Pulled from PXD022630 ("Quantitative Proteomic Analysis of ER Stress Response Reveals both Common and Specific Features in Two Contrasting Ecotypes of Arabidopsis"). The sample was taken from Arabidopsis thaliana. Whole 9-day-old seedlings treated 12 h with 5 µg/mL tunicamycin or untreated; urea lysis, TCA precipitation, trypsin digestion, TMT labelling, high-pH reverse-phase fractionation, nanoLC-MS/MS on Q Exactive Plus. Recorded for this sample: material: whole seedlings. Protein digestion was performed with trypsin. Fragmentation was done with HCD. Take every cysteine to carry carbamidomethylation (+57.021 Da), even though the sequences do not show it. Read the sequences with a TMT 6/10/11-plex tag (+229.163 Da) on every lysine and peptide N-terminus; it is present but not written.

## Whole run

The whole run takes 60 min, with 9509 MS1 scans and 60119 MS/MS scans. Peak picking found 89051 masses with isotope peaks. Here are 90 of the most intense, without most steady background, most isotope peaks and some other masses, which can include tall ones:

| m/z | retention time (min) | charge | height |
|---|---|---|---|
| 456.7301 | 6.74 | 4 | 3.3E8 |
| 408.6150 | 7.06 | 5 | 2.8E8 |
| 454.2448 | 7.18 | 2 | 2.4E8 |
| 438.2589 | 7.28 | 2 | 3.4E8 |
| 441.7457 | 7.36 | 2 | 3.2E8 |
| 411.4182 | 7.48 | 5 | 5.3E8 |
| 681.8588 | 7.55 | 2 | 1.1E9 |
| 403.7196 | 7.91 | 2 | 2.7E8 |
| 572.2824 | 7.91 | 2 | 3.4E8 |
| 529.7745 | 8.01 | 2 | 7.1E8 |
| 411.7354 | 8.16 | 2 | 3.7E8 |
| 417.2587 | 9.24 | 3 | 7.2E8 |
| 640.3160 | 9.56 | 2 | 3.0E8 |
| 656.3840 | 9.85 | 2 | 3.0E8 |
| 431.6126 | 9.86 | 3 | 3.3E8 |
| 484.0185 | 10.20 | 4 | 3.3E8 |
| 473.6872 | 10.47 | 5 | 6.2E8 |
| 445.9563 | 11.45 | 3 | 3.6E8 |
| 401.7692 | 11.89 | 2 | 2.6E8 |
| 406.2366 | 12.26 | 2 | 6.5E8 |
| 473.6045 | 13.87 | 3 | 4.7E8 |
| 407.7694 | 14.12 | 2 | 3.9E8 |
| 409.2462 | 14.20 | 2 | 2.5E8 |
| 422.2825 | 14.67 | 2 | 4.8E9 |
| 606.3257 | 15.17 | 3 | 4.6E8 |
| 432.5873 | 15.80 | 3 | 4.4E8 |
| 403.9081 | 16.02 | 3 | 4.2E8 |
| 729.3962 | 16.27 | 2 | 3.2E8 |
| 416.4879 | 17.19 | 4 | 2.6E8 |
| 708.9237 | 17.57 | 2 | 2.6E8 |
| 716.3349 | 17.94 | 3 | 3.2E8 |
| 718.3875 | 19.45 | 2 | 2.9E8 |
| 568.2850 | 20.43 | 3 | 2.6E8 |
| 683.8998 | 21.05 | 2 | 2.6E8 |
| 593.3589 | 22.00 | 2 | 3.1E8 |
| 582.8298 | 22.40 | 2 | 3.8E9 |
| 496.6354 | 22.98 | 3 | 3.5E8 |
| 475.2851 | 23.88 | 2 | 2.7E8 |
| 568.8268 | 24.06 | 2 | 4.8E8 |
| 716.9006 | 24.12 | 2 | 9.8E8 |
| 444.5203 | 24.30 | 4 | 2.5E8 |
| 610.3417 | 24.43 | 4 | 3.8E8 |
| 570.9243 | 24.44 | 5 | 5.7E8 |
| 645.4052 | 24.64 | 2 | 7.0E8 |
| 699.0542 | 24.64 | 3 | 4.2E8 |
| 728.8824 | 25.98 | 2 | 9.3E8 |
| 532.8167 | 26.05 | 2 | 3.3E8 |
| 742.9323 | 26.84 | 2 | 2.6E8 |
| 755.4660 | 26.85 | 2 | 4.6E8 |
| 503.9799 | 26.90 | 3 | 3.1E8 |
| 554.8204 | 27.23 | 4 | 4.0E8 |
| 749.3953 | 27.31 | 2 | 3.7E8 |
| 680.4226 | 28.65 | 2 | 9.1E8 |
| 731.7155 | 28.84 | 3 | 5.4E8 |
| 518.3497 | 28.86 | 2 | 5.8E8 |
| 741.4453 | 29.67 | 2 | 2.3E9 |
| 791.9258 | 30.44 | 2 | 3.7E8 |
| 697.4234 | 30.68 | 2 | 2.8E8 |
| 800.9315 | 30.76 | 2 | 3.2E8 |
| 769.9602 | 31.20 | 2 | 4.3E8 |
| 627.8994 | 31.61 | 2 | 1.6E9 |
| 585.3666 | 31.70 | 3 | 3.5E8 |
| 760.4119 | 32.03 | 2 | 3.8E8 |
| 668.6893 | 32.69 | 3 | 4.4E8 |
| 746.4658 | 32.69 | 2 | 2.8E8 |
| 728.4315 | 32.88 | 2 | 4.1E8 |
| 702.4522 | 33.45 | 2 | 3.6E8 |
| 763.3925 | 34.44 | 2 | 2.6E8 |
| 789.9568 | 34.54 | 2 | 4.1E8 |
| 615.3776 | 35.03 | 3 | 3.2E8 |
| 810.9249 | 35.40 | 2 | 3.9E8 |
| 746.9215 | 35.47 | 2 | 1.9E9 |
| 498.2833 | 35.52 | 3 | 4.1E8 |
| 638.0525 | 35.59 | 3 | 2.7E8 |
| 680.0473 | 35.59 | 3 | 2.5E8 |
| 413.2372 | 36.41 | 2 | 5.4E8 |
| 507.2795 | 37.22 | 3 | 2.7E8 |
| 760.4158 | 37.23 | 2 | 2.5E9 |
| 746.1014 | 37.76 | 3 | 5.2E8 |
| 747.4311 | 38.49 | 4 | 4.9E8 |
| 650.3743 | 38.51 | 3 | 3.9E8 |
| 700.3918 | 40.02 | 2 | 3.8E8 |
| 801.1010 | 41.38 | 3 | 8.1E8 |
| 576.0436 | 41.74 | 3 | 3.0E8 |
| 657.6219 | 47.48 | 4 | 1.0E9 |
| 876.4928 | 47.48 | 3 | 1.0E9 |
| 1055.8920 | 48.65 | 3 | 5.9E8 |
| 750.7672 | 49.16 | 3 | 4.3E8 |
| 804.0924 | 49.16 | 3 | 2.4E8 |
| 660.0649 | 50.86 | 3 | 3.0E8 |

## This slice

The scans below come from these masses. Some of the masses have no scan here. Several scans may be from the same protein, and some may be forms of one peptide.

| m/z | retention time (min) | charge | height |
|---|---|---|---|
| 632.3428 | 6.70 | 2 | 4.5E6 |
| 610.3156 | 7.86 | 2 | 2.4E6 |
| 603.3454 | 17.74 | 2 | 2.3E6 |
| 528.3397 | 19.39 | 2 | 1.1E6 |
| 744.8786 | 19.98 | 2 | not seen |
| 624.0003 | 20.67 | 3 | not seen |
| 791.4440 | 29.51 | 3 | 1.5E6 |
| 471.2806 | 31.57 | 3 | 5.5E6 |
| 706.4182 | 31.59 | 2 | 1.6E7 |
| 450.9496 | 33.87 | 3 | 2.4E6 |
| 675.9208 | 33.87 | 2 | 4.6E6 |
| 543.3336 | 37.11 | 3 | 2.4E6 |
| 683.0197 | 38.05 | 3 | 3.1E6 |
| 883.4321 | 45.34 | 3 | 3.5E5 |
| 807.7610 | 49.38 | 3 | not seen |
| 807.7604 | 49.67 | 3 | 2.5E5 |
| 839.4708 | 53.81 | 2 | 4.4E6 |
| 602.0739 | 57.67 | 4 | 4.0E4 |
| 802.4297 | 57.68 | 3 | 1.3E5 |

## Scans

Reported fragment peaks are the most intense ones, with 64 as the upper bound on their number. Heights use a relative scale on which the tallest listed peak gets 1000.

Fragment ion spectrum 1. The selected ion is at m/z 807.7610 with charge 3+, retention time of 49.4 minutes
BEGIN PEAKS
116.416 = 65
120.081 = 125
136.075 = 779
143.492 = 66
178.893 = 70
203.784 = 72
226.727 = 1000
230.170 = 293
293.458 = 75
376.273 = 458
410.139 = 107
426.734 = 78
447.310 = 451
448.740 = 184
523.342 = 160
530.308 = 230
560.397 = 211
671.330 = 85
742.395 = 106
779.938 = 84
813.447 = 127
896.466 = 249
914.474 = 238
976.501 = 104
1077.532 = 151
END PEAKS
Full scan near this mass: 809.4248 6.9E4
Best match: QTAPDATYVYFM(+15.99)DLLAK (99%)
From: 26S proteasome non-ATPase regulatory subunit 8 homolog A (RPN12A, Q9SGW3)
Assignments:
120.081  imm(F)
136.075  imm(Y)
230.170  tag ion
376.273  y1
410.139  int FM(+15.99)D
447.310  y2
530.308  b3
560.397  y3
742.395  b5
813.447  b6
896.466  b7-H2O
914.474  b7
1077.532  b8

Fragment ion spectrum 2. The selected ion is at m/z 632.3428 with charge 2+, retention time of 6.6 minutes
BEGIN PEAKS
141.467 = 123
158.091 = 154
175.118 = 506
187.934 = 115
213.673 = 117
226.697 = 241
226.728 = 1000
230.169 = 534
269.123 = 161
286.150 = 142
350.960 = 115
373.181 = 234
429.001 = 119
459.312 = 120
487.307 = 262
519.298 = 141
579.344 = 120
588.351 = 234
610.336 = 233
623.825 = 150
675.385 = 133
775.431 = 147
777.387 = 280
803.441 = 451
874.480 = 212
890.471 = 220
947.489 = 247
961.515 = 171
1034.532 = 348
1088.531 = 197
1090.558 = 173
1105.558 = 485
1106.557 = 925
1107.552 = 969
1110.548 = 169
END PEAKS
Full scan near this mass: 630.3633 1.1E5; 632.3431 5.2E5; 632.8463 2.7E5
Best match: SGLTSQASQR (99%)
From: Villin-3 (VLN3, O81645)
Assignments:
158.091  y1-NH3
175.118  y1
230.169  tag ion
286.150  y2-NH3
373.181  y3-NH3
459.312  a3
487.307  b3
588.351  b4
623.825  parent-NH3²⁺
675.385  b5
777.387  y7
803.441  b6
874.480  b7
890.471  y8
947.489  y9
961.515  b8

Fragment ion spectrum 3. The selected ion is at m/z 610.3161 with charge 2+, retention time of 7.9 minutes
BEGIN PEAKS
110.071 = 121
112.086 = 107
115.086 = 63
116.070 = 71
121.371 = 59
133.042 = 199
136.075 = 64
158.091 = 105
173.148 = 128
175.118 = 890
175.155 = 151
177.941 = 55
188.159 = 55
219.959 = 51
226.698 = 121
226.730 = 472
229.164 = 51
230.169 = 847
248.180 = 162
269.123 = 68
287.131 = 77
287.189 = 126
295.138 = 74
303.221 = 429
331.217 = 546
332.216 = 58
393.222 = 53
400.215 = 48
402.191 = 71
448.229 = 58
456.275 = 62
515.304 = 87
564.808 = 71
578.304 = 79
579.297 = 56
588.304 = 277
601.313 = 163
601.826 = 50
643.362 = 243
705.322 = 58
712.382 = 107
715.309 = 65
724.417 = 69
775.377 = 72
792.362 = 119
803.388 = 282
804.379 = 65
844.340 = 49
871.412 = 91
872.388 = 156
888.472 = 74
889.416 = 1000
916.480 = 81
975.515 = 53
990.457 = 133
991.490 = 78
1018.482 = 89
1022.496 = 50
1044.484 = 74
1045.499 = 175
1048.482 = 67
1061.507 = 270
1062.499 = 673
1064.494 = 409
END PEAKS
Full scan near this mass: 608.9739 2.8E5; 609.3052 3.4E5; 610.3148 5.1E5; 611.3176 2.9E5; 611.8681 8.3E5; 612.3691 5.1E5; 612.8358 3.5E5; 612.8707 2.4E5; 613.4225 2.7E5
Best match: TPSQCLER (99%)
From: Cell division cycle 5-like protein (CDC5, P92948)
Assignments:
112.086  imm(R-NH3)
133.042  imm(C(cam))
158.091  y1-NH3
175.118  y1
230.169  tag ion
287.131  y2-NH3
303.221  a1
331.217  b1
332.216  b1 M+1
400.215  y3-NH3
515.304  b3
601.313  parent-H2O²⁺
643.362  b4
705.322  y5
715.309  int PSQCLE
792.362  y6
803.388  b5
804.379  b5 M+1
871.412  y7-H2O
872.388  y7-NH3
888.472  a6
889.416  y7
916.480  b6
1045.499  b7

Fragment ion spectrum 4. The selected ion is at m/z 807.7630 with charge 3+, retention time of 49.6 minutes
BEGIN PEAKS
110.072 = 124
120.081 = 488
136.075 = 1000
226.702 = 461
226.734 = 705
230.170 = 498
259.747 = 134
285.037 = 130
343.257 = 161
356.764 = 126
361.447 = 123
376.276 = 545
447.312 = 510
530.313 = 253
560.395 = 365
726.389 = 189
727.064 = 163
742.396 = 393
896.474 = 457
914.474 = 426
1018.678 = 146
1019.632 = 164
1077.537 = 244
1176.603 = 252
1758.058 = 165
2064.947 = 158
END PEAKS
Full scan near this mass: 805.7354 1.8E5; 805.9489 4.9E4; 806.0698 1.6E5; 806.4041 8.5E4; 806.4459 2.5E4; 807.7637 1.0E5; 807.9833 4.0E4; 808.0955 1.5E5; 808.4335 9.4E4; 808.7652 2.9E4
The same precursor as scan 1 and at about the same time. The peaks in common include that scan's b3, b5, b7, b8, y1, y2 and y3.
Best match: QTAPDATYVYFM(+15.99)DLLAK (99%)
From: 26S proteasome non-ATPase regulatory subunit 8 homolog A (RPN12A, Q9SGW3)
Assignments:
120.081  imm(F)
136.075  imm(Y)
230.170  tag ion
376.276  y1
447.312  y2
530.313  b3
560.395  y3
742.396  b5
896.474  b7-H2O
914.474  b7
1077.537  b8
1176.603  b9

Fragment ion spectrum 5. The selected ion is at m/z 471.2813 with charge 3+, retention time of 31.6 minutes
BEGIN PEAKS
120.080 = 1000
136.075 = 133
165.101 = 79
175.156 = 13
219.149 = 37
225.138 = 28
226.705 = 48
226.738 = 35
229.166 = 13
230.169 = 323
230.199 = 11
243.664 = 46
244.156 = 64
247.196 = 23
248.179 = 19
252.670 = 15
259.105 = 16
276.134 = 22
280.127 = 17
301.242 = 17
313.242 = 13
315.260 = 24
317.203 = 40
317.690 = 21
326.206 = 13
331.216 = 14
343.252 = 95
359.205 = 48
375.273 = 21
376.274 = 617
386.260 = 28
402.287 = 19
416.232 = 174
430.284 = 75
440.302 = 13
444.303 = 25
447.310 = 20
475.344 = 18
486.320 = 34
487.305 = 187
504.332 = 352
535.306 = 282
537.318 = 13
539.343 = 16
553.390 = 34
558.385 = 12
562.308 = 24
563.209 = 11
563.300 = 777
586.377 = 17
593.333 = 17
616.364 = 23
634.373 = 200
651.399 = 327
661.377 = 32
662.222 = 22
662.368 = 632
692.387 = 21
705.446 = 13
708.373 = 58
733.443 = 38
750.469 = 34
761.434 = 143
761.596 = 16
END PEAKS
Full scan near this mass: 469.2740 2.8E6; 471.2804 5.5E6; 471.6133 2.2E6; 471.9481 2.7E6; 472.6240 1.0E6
Best match: EGFVVFQK (99%)
From: 26S proteasome non-ATPase regulatory subunit 8 homolog A (RPN12A, Q9SGW3)
Assignments:
120.080  imm(F)
230.169  tag ion
244.156  y2-NH3²⁺
252.670  y2²⁺
276.134  int FQ
317.690  y3-NH3²⁺
326.206  y3²⁺
331.216  a1
376.274  y1
416.232  b2
486.320  y2-H2O
487.305  y2-NH3
504.332  y2
535.306  a3
563.300  b3
634.373  y3-NH3
651.399  y3
662.368  b4
733.443  y4-NH3
750.469  y4
761.434  b5

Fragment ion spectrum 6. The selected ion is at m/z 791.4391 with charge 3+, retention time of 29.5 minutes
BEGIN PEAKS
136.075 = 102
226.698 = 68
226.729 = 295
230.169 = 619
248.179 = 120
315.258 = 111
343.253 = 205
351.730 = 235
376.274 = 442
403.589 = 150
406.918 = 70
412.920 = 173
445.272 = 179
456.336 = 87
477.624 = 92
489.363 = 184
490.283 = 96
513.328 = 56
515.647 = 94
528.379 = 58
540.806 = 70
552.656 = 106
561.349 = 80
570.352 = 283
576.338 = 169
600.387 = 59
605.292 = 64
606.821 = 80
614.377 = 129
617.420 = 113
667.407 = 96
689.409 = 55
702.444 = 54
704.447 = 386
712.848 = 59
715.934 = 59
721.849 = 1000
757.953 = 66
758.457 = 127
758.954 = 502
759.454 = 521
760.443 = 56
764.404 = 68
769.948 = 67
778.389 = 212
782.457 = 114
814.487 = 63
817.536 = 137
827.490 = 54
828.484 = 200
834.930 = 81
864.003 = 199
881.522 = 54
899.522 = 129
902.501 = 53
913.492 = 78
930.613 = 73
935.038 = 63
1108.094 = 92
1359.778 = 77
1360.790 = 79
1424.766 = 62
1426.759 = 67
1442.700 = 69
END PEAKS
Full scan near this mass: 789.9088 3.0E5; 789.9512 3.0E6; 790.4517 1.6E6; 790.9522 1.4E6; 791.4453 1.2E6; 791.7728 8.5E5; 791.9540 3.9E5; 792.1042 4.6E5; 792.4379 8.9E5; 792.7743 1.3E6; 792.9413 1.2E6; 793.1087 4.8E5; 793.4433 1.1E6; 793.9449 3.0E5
Best match: KDYNTCSDLLSQLK (99%)
From: 26S proteasome non-ATPase regulatory subunit 8 homolog A (RPN12A, Q9SGW3)
Assignments:
136.075  imm(Y)
230.169  tag ion
351.730  b2²⁺
376.274  y1
489.363  y2
490.283  b4²⁺
540.806  b5²⁺
600.387  y3-NH3
617.420  y3
702.444  b2
704.447  y4
712.848  b8-H2O²⁺
721.849  b8²⁺
778.389  b9²⁺
817.536  y5
834.930  b10²⁺
930.613  y6
1442.700  b8

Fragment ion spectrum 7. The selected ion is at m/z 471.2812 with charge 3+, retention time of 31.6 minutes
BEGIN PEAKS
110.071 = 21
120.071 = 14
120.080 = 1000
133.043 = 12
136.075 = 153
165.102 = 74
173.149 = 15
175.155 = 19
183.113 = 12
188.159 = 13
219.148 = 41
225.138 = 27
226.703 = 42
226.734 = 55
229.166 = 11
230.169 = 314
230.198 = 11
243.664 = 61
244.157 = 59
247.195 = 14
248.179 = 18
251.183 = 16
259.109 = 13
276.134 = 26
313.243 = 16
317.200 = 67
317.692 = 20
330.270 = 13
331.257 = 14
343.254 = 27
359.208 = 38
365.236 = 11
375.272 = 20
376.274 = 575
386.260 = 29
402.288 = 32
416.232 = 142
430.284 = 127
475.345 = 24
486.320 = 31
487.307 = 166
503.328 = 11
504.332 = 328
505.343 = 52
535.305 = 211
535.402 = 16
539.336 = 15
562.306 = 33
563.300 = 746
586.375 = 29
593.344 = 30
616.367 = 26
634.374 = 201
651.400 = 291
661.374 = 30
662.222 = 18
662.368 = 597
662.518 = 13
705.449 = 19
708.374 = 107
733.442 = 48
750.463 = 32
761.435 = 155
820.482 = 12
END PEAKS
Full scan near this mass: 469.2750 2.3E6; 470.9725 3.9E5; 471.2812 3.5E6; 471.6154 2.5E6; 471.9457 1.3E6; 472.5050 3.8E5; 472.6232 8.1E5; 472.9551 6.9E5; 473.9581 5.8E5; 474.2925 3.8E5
Same precursor as scan 5 and at about the same time. The peaks in common include scan 5's b2, b3, b4, b5, y1, y2, y3 and y4.
Best match: EGFVVFQK (99%)
From: 26S proteasome non-ATPase regulatory subunit 8 homolog A (RPN12A, Q9SGW3)
Assignments:
120.080  imm(F)
230.169  tag ion
244.157  y2-NH3²⁺
276.134  int FQ
317.692  y3-NH3²⁺
359.208  b1
376.274  y1
416.232  b2
486.320  y2-H2O
487.307  y2-NH3
504.332  y2
505.343  y2 M+1
535.305  a3
563.300  b3
634.374  y3-NH3
651.400  y3
662.368  b4
733.442  y4-NH3
750.463  y4
761.435  b5

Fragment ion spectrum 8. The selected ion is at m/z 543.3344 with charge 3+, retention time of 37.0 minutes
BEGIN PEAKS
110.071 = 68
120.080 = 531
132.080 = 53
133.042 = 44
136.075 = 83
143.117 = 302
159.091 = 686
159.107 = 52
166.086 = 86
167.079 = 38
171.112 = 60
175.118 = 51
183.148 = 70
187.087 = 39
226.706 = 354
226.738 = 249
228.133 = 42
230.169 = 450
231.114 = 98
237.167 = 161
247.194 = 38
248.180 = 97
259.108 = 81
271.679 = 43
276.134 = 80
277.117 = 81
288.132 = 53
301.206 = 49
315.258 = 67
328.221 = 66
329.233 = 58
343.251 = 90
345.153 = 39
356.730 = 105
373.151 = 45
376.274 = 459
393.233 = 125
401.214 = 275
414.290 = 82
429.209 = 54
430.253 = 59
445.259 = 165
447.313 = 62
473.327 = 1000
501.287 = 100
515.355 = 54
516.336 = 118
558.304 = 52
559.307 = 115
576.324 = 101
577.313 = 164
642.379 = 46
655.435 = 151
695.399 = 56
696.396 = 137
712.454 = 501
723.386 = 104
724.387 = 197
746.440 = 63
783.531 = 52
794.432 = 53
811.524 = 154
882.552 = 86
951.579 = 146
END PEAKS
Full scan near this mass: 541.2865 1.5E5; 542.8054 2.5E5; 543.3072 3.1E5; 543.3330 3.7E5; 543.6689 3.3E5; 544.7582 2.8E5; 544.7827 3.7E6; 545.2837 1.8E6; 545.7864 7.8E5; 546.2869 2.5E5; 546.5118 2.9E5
Best match: LAQLGVASWPK (99%)
From: AT4g10280/F24G24_80 (F24G24.80, Q9SV93)
Assignments:
159.091  imm(W)
228.133  int GVA
230.169  tag ion
237.167  y2²⁺
315.258  a1
343.251  b1
345.153  int ASW
376.274  y1
414.290  b2
473.327  y2
642.379  y3-NH3
655.435  b4
712.454  b5
746.440  y4
783.531  a6
811.524  b6
882.552  b7
951.579  b8-H2O

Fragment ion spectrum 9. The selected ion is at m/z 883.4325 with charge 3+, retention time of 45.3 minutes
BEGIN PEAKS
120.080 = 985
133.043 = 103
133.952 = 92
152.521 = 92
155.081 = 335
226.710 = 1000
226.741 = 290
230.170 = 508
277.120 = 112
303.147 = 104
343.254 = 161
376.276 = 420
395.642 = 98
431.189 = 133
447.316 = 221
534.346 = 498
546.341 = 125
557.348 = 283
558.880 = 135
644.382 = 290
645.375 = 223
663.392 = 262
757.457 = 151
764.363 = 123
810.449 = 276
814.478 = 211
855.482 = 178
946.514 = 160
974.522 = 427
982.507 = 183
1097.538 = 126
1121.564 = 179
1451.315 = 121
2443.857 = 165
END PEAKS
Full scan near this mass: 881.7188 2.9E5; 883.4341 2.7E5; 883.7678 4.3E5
Best match: IVDSIGCFPGFEDGDFESAK (99%)
From: NHL domain-containing protein (EMB1974, F4JD91)
Assignments:
120.080  imm(F)
133.043  imm(C(cam))
155.081  int PG
230.170  tag ion
277.120  int FE
343.254  b1
376.276  y1
431.189  int PGFE
447.316  y2
534.346  y3
557.348  b3
644.382  b4
645.375  y4-H2O
663.392  y4
757.457  b5
764.363  y12²⁺
810.449  y5
814.478  b6
946.514  a7
974.522  b7
982.507  y7
1097.538  y8
1121.564  b8

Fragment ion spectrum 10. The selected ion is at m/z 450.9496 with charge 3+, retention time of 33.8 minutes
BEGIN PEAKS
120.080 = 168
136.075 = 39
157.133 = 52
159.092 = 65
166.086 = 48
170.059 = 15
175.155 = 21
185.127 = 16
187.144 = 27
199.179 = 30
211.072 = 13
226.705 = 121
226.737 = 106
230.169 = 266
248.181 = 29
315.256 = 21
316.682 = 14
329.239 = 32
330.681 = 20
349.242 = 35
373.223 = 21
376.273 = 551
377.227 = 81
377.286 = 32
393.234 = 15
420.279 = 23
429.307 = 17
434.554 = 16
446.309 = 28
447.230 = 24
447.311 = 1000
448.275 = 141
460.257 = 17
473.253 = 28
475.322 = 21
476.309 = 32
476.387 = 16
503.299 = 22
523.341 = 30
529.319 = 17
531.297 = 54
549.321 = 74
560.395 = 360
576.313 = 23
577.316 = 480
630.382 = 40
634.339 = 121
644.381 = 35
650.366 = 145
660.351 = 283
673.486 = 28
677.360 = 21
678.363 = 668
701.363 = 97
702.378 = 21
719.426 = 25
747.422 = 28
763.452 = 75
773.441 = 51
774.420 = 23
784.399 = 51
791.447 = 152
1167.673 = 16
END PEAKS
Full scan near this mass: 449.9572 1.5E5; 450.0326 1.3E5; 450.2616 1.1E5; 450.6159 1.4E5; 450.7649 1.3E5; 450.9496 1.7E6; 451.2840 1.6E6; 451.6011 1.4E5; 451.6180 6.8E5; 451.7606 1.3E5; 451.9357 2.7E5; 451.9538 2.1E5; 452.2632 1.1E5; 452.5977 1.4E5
Best match: FAETLLAK (99%)
From: Serine hydroxymethyltransferase 2, mitochondrial (SHM2, Q94C74)
Assignments:
120.080  imm(F)
157.133  int LA-CO
185.127  int LA
230.169  tag ion
349.242  a1
376.273  y1
420.279  a2
429.307  y2-H2O
447.311  y2
448.275  b2
549.321  a3
560.395  y3
577.316  b3
650.366  a4
660.351  b4-H2O
678.363  b4
763.452  a5
773.441  b5-H2O
791.447  b5

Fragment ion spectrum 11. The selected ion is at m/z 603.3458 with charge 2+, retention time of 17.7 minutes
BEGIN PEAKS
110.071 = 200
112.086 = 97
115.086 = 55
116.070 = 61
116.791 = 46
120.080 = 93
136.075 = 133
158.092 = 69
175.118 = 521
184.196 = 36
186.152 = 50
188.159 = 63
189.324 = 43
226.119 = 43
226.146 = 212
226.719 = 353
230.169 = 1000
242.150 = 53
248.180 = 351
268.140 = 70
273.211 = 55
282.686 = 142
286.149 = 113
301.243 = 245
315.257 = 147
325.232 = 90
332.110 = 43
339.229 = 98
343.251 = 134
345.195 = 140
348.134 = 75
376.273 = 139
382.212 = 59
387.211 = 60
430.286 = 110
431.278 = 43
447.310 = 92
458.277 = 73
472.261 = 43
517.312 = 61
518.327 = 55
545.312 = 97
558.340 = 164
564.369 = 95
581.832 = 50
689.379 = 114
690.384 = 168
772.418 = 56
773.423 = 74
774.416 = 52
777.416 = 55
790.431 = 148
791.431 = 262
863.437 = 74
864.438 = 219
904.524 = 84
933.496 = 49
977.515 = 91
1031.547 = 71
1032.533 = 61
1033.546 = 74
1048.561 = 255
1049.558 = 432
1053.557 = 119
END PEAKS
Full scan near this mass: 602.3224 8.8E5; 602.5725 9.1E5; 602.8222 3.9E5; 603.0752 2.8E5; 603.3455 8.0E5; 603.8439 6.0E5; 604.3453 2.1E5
Best match: LSQMTLQR (99%)
From: UPF0235 protein At5g63440 (At5g63440, Q8GWQ6)
Assignments:
112.086  imm(R-NH3)
158.092  y1-NH3
175.118  y1
230.169  tag ion
286.149  y2-NH3
315.257  a1
343.251  b1
430.286  b2
517.312  y4
558.340  b3
689.379  b4
772.418  b5-H2O
790.431  b5
863.437  y7
1031.547  b7
1032.533  b7 M+1
1033.546  b7 M+2

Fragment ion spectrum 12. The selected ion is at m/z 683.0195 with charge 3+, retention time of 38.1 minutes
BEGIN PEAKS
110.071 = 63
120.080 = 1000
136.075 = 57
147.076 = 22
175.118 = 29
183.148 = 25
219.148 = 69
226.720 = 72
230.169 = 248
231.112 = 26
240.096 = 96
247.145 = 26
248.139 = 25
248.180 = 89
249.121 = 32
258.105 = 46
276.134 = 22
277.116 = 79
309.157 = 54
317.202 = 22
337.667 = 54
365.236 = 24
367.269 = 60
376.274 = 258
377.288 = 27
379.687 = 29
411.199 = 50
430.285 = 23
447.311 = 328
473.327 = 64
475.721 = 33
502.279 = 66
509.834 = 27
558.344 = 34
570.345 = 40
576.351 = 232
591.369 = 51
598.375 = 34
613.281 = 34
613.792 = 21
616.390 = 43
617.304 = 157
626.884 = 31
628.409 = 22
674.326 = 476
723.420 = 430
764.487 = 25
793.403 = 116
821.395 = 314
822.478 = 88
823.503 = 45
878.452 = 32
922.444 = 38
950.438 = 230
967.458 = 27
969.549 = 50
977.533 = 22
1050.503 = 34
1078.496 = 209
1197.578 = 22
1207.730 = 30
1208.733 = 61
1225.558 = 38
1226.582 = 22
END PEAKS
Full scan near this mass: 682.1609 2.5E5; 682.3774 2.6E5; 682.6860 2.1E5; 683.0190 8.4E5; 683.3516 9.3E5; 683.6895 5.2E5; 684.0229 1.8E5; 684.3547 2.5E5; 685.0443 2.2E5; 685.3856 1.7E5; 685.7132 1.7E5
Best match: SANDGFEQFVFEAK (99%)
From: Replicase polyprotein 1ab protein (AXX17_At2g42460, A0A178VWG8)
Assignments:
120.080  imm(F)
219.148  int FV-CO
230.169  tag ion
240.096  int EQ-H2O
247.145  int FV
248.139  int QF-CO
249.121  int FE-CO
258.105  int EQ
276.134  int QF
277.116  int FE
317.202  b1
376.274  y1
430.285  y2-NH3
447.311  y2
502.279  b3
558.344  y3-H2O
576.351  y3
617.304  b4
674.326  b5
723.420  y4
793.403  a6
821.395  b6
922.444  a7
950.438  b7
969.549  y6
1050.503  a8
1078.496  b8
1197.578  a9
1225.558  b9
1226.582  b9 M+1

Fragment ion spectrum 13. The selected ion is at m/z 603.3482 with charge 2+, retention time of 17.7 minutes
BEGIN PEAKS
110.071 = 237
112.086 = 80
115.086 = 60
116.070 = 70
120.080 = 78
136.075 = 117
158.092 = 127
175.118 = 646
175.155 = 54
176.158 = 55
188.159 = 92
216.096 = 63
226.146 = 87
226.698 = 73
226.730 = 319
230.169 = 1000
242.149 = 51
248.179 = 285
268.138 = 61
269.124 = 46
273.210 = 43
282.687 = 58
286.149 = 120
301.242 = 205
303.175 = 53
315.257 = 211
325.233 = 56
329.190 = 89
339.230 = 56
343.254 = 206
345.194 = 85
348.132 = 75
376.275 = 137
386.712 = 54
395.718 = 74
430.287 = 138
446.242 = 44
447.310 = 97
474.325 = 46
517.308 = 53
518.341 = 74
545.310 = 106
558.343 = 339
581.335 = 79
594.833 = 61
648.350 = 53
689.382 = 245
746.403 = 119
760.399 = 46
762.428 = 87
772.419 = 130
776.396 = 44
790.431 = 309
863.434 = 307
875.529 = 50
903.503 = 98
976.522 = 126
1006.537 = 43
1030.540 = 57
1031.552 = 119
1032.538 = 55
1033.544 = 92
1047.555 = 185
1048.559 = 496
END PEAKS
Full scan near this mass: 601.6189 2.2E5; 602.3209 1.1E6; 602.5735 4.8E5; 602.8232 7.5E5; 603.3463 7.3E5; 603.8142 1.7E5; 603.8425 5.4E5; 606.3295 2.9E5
Same precursor as scan 11 and at about the same time. Shared peaks include that scan's b2, b3, b4, b5, b7, y1, y4 and y7.
Best match: LSQMTLQR (90%)
From: UPF0235 protein At5g63440 (At5g63440, Q8GWQ6)
Assignments:
112.086  imm(R-NH3)
158.092  y1-NH3
175.118  y1
230.169  tag ion
286.149  y2-NH3
303.175  y2
315.257  a1
343.254  b1
430.287  b2
517.308  y4
558.343  b3
594.833  parent-NH3²⁺
648.350  y5
689.382  b4
762.428  a5
772.419  b5-H2O
776.396  y6
790.431  b5
863.434  y7
875.529  a6
903.503  b6
1031.552  b7
1032.538  b7 M+1

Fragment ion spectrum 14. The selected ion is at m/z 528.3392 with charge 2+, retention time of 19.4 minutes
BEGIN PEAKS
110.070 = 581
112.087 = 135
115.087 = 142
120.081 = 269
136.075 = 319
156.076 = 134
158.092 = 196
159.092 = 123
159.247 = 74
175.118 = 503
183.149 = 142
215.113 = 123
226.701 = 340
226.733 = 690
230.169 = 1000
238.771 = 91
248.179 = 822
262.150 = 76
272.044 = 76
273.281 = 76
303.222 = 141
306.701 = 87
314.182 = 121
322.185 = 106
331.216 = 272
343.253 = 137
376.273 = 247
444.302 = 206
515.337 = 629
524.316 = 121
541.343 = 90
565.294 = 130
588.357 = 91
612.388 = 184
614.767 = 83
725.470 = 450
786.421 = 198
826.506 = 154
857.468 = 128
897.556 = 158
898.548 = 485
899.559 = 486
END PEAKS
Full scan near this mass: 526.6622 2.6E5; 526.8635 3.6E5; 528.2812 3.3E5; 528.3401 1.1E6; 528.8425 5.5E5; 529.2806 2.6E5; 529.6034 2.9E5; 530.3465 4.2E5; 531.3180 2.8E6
Best match: TIAPIVGR (99%)
From: Cell division cycle 5-like protein (CDC5, P92948)
Assignments:
112.087  imm(R-NH3)
158.092  y1-NH3
175.118  y1
215.113  y2-NH3
230.169  tag ion
303.222  a1
314.182  y3-NH3
331.216  b1
444.302  b2
515.337  b3
524.316  y5-NH3
541.343  y5
612.388  b4
725.470  b5

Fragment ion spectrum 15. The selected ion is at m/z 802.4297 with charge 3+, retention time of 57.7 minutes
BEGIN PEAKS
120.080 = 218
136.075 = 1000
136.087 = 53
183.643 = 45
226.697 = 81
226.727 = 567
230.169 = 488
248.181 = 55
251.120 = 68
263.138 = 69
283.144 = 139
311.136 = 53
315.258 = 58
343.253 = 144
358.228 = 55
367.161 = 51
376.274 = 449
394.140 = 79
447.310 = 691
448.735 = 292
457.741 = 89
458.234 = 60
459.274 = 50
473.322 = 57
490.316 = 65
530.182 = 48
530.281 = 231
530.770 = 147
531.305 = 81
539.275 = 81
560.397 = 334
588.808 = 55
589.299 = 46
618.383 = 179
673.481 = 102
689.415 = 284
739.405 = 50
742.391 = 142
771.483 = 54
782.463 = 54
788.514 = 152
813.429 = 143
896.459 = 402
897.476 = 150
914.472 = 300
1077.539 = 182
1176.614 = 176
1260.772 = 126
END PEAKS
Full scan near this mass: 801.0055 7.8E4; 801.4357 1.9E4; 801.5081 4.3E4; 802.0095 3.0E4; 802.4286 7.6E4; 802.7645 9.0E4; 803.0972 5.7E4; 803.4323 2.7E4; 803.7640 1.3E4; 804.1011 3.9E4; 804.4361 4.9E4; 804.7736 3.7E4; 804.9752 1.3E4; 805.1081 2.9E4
Compared with scan 1, this peptide measures about 15.99 Da lighter. Recurring here: that scan's b5, b6, b7, b8, y1, y2 and y3.
Best match: QTAPDATYVYFMDLLAK (99%)
From: 26S proteasome non-ATPase regulatory subunit 8 homolog A (RPN12A, Q9SGW3)
Assignments:
120.080  imm(F)
136.075  imm(Y)
230.169  tag ion
263.138  int YV
283.144  int YF-CO
311.136  int YF
358.228  b1
376.274  y1
394.140  int FMD
447.310  y2
459.274  b2
560.397  y3
673.481  y4
742.391  b5
771.483  y5-NH3
788.514  y5
813.429  b6
896.459  b7-H2O
897.476  b7-H2O M+1
914.472  b7
1077.539  b8
1176.614  b9

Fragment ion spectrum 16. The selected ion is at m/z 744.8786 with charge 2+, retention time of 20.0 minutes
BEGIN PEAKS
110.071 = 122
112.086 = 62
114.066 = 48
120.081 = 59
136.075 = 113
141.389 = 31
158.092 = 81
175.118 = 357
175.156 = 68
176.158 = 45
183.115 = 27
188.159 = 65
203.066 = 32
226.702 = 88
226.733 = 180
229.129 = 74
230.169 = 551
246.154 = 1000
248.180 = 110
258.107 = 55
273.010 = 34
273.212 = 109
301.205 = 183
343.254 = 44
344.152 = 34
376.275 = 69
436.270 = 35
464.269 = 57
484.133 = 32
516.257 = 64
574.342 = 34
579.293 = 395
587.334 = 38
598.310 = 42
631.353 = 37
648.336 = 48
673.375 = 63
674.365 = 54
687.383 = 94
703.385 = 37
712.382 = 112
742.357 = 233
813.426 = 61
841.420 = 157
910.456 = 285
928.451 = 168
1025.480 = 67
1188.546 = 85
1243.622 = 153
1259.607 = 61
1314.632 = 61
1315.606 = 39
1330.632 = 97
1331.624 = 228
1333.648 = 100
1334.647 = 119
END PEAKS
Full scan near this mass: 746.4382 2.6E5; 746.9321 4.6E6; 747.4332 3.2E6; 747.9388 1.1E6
Best match: AYDYVSISDAR (99%)
From: 26S proteasome non-ATPase regulatory subunit 8 homolog A (RPN12A, Q9SGW3)
Assignments:
112.086  imm(R-NH3)
136.075  imm(Y)
158.092  y1-NH3
175.118  y1
203.066  int SD
229.129  y2-NH3
230.169  tag ion
246.154  y2
273.212  a1
301.205  b1
344.152  y3-NH3
436.270  a2
464.269  b2
579.293  b3
648.336  y6
742.357  b4
813.426  a5
841.420  b5
910.456  y8
928.451  b6
1025.480  y9
1188.546  y10
1314.632  b10

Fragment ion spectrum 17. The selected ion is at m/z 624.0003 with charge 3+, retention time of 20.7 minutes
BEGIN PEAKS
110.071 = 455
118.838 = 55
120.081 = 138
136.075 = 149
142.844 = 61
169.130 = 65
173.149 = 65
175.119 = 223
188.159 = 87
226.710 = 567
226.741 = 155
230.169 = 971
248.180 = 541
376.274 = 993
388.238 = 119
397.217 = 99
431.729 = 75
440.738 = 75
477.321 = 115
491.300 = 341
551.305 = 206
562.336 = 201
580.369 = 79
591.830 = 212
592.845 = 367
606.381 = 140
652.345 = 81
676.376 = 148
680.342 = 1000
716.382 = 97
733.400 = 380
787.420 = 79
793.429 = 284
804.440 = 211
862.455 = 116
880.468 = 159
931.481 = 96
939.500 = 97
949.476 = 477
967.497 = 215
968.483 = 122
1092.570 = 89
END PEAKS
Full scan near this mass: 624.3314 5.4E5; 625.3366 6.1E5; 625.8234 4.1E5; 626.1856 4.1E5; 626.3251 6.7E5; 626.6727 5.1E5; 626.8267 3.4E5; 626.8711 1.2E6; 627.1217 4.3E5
Best match: SAYELSSVAGNADK (99%)
From: Cell division cycle 5-like protein (CDC5, P92948)
Assignments:
136.075  imm(Y)
230.169  tag ion
376.274  y1
388.238  b2
491.300  y2
551.305  b3
562.336  y3
652.345  a4
676.376  y4
680.342  b4
716.382  y5-NH3
733.400  y5
787.420  y6-NH3
793.429  b5
804.440  y6
862.455  b6-H2O
880.468  b6
939.500  a7
949.476  b7-H2O
967.497  b7

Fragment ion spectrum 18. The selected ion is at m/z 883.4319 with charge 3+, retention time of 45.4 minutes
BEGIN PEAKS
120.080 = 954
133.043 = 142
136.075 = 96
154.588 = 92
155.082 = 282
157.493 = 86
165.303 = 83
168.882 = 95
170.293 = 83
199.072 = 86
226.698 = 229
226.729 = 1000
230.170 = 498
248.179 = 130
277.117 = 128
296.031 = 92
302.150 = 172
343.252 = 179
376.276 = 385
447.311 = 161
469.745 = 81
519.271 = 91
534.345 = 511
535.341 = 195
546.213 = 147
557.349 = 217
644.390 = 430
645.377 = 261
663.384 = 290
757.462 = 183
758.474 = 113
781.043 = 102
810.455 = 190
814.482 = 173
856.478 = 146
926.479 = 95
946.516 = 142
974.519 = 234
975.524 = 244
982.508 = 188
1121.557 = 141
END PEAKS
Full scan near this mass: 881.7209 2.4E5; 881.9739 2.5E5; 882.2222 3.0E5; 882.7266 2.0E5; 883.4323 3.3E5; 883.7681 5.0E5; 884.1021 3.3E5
The same precursor as scan 9 and at about the same time. Recurring here: scan 9's b7, b8, y1, y2, y3, y4, y5 and y7.
Best match: IVDSIGCFPGFEDGDFESAK (99%)
From: NHL domain-containing protein (EMB1974, F4JD91)
Assignments:
120.080  imm(F)
133.043  imm(C(cam))
155.082  int PG
230.170  tag ion
277.117  int FE
302.150  int FPG
343.252  b1
376.276  y1
447.311  y2
534.345  y3
535.341  y3 M+1
546.213  int PGFED
557.349  b3
644.390  b4
645.377  y4-H2O
663.384  y4
757.462  b5
758.474  b5 M+1
810.455  y5
814.482  b6
946.516  a7
974.519  b7
975.524  b7 M+1
982.508  y7
1121.557  b8

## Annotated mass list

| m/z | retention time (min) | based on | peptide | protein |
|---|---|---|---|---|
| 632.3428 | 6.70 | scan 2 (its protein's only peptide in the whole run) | SGLTSQASQR | VLN3 (rests on one peptide) |
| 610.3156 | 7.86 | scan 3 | TPSQCLER | CDC5 |
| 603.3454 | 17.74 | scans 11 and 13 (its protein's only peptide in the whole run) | LSQMTLQR | At5g63440 (rests on one peptide) |
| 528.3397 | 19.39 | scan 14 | TIAPIVGR | CDC5 |
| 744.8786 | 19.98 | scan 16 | AYDYVSISDAR | RPN12A |
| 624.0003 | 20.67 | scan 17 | SAYELSSVAGNADK | CDC5 |
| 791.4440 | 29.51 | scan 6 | KDYNTCSDLLSQLK | RPN12A |
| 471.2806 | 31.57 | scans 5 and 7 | EGFVVFQK | RPN12A |
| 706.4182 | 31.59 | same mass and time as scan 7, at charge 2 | EGFVVFQK | RPN12A |
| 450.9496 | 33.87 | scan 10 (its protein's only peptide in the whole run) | FAETLLAK | SHM2 (rests on one peptide) |
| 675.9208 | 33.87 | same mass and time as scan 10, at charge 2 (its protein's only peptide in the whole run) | FAETLLAK | SHM2 (rests on one peptide) |
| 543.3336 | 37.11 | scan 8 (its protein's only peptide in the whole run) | LAQLGVASWPK | F24G24.80 (rests on one peptide) |
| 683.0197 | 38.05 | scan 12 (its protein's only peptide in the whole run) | SANDGFEQFVFEAK | Replicase polyprotein 1ab protein (A0A178VWG8) (rests on one peptide) |
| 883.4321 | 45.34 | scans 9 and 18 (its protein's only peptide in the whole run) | IVDSIGCFPGFEDGDFESAK | NHL domain-containing protein (F4JD91) (rests on one peptide) |
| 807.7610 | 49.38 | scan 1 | QTAPDATYVYFM(+15.99)DLLAK | RPN12A |
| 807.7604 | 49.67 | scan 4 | QTAPDATYVYFM(+15.99)DLLAK | RPN12A |
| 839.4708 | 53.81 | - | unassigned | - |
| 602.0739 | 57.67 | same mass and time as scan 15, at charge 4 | QTAPDATYVYFMDLLAK | RPN12A |
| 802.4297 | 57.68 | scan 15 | QTAPDATYVYFMDLLAK | RPN12A |

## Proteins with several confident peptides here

- Scans 1, 4, 5, 6, 7, 15 and 16: 4 peptides of 26S proteasome non-ATPase regulatory subunit 8 homolog A (RPN12A, Q9SGW3). These scans cover residues 22-35, 165-181, 194-204 and 230-237 of its 267 residues.
- Scans 3, 14 and 17: 3 peptides of Cell division cycle 5-like protein (CDC5, P92948). These scans cover residues 83-98 and 676-689 of its 844 residues.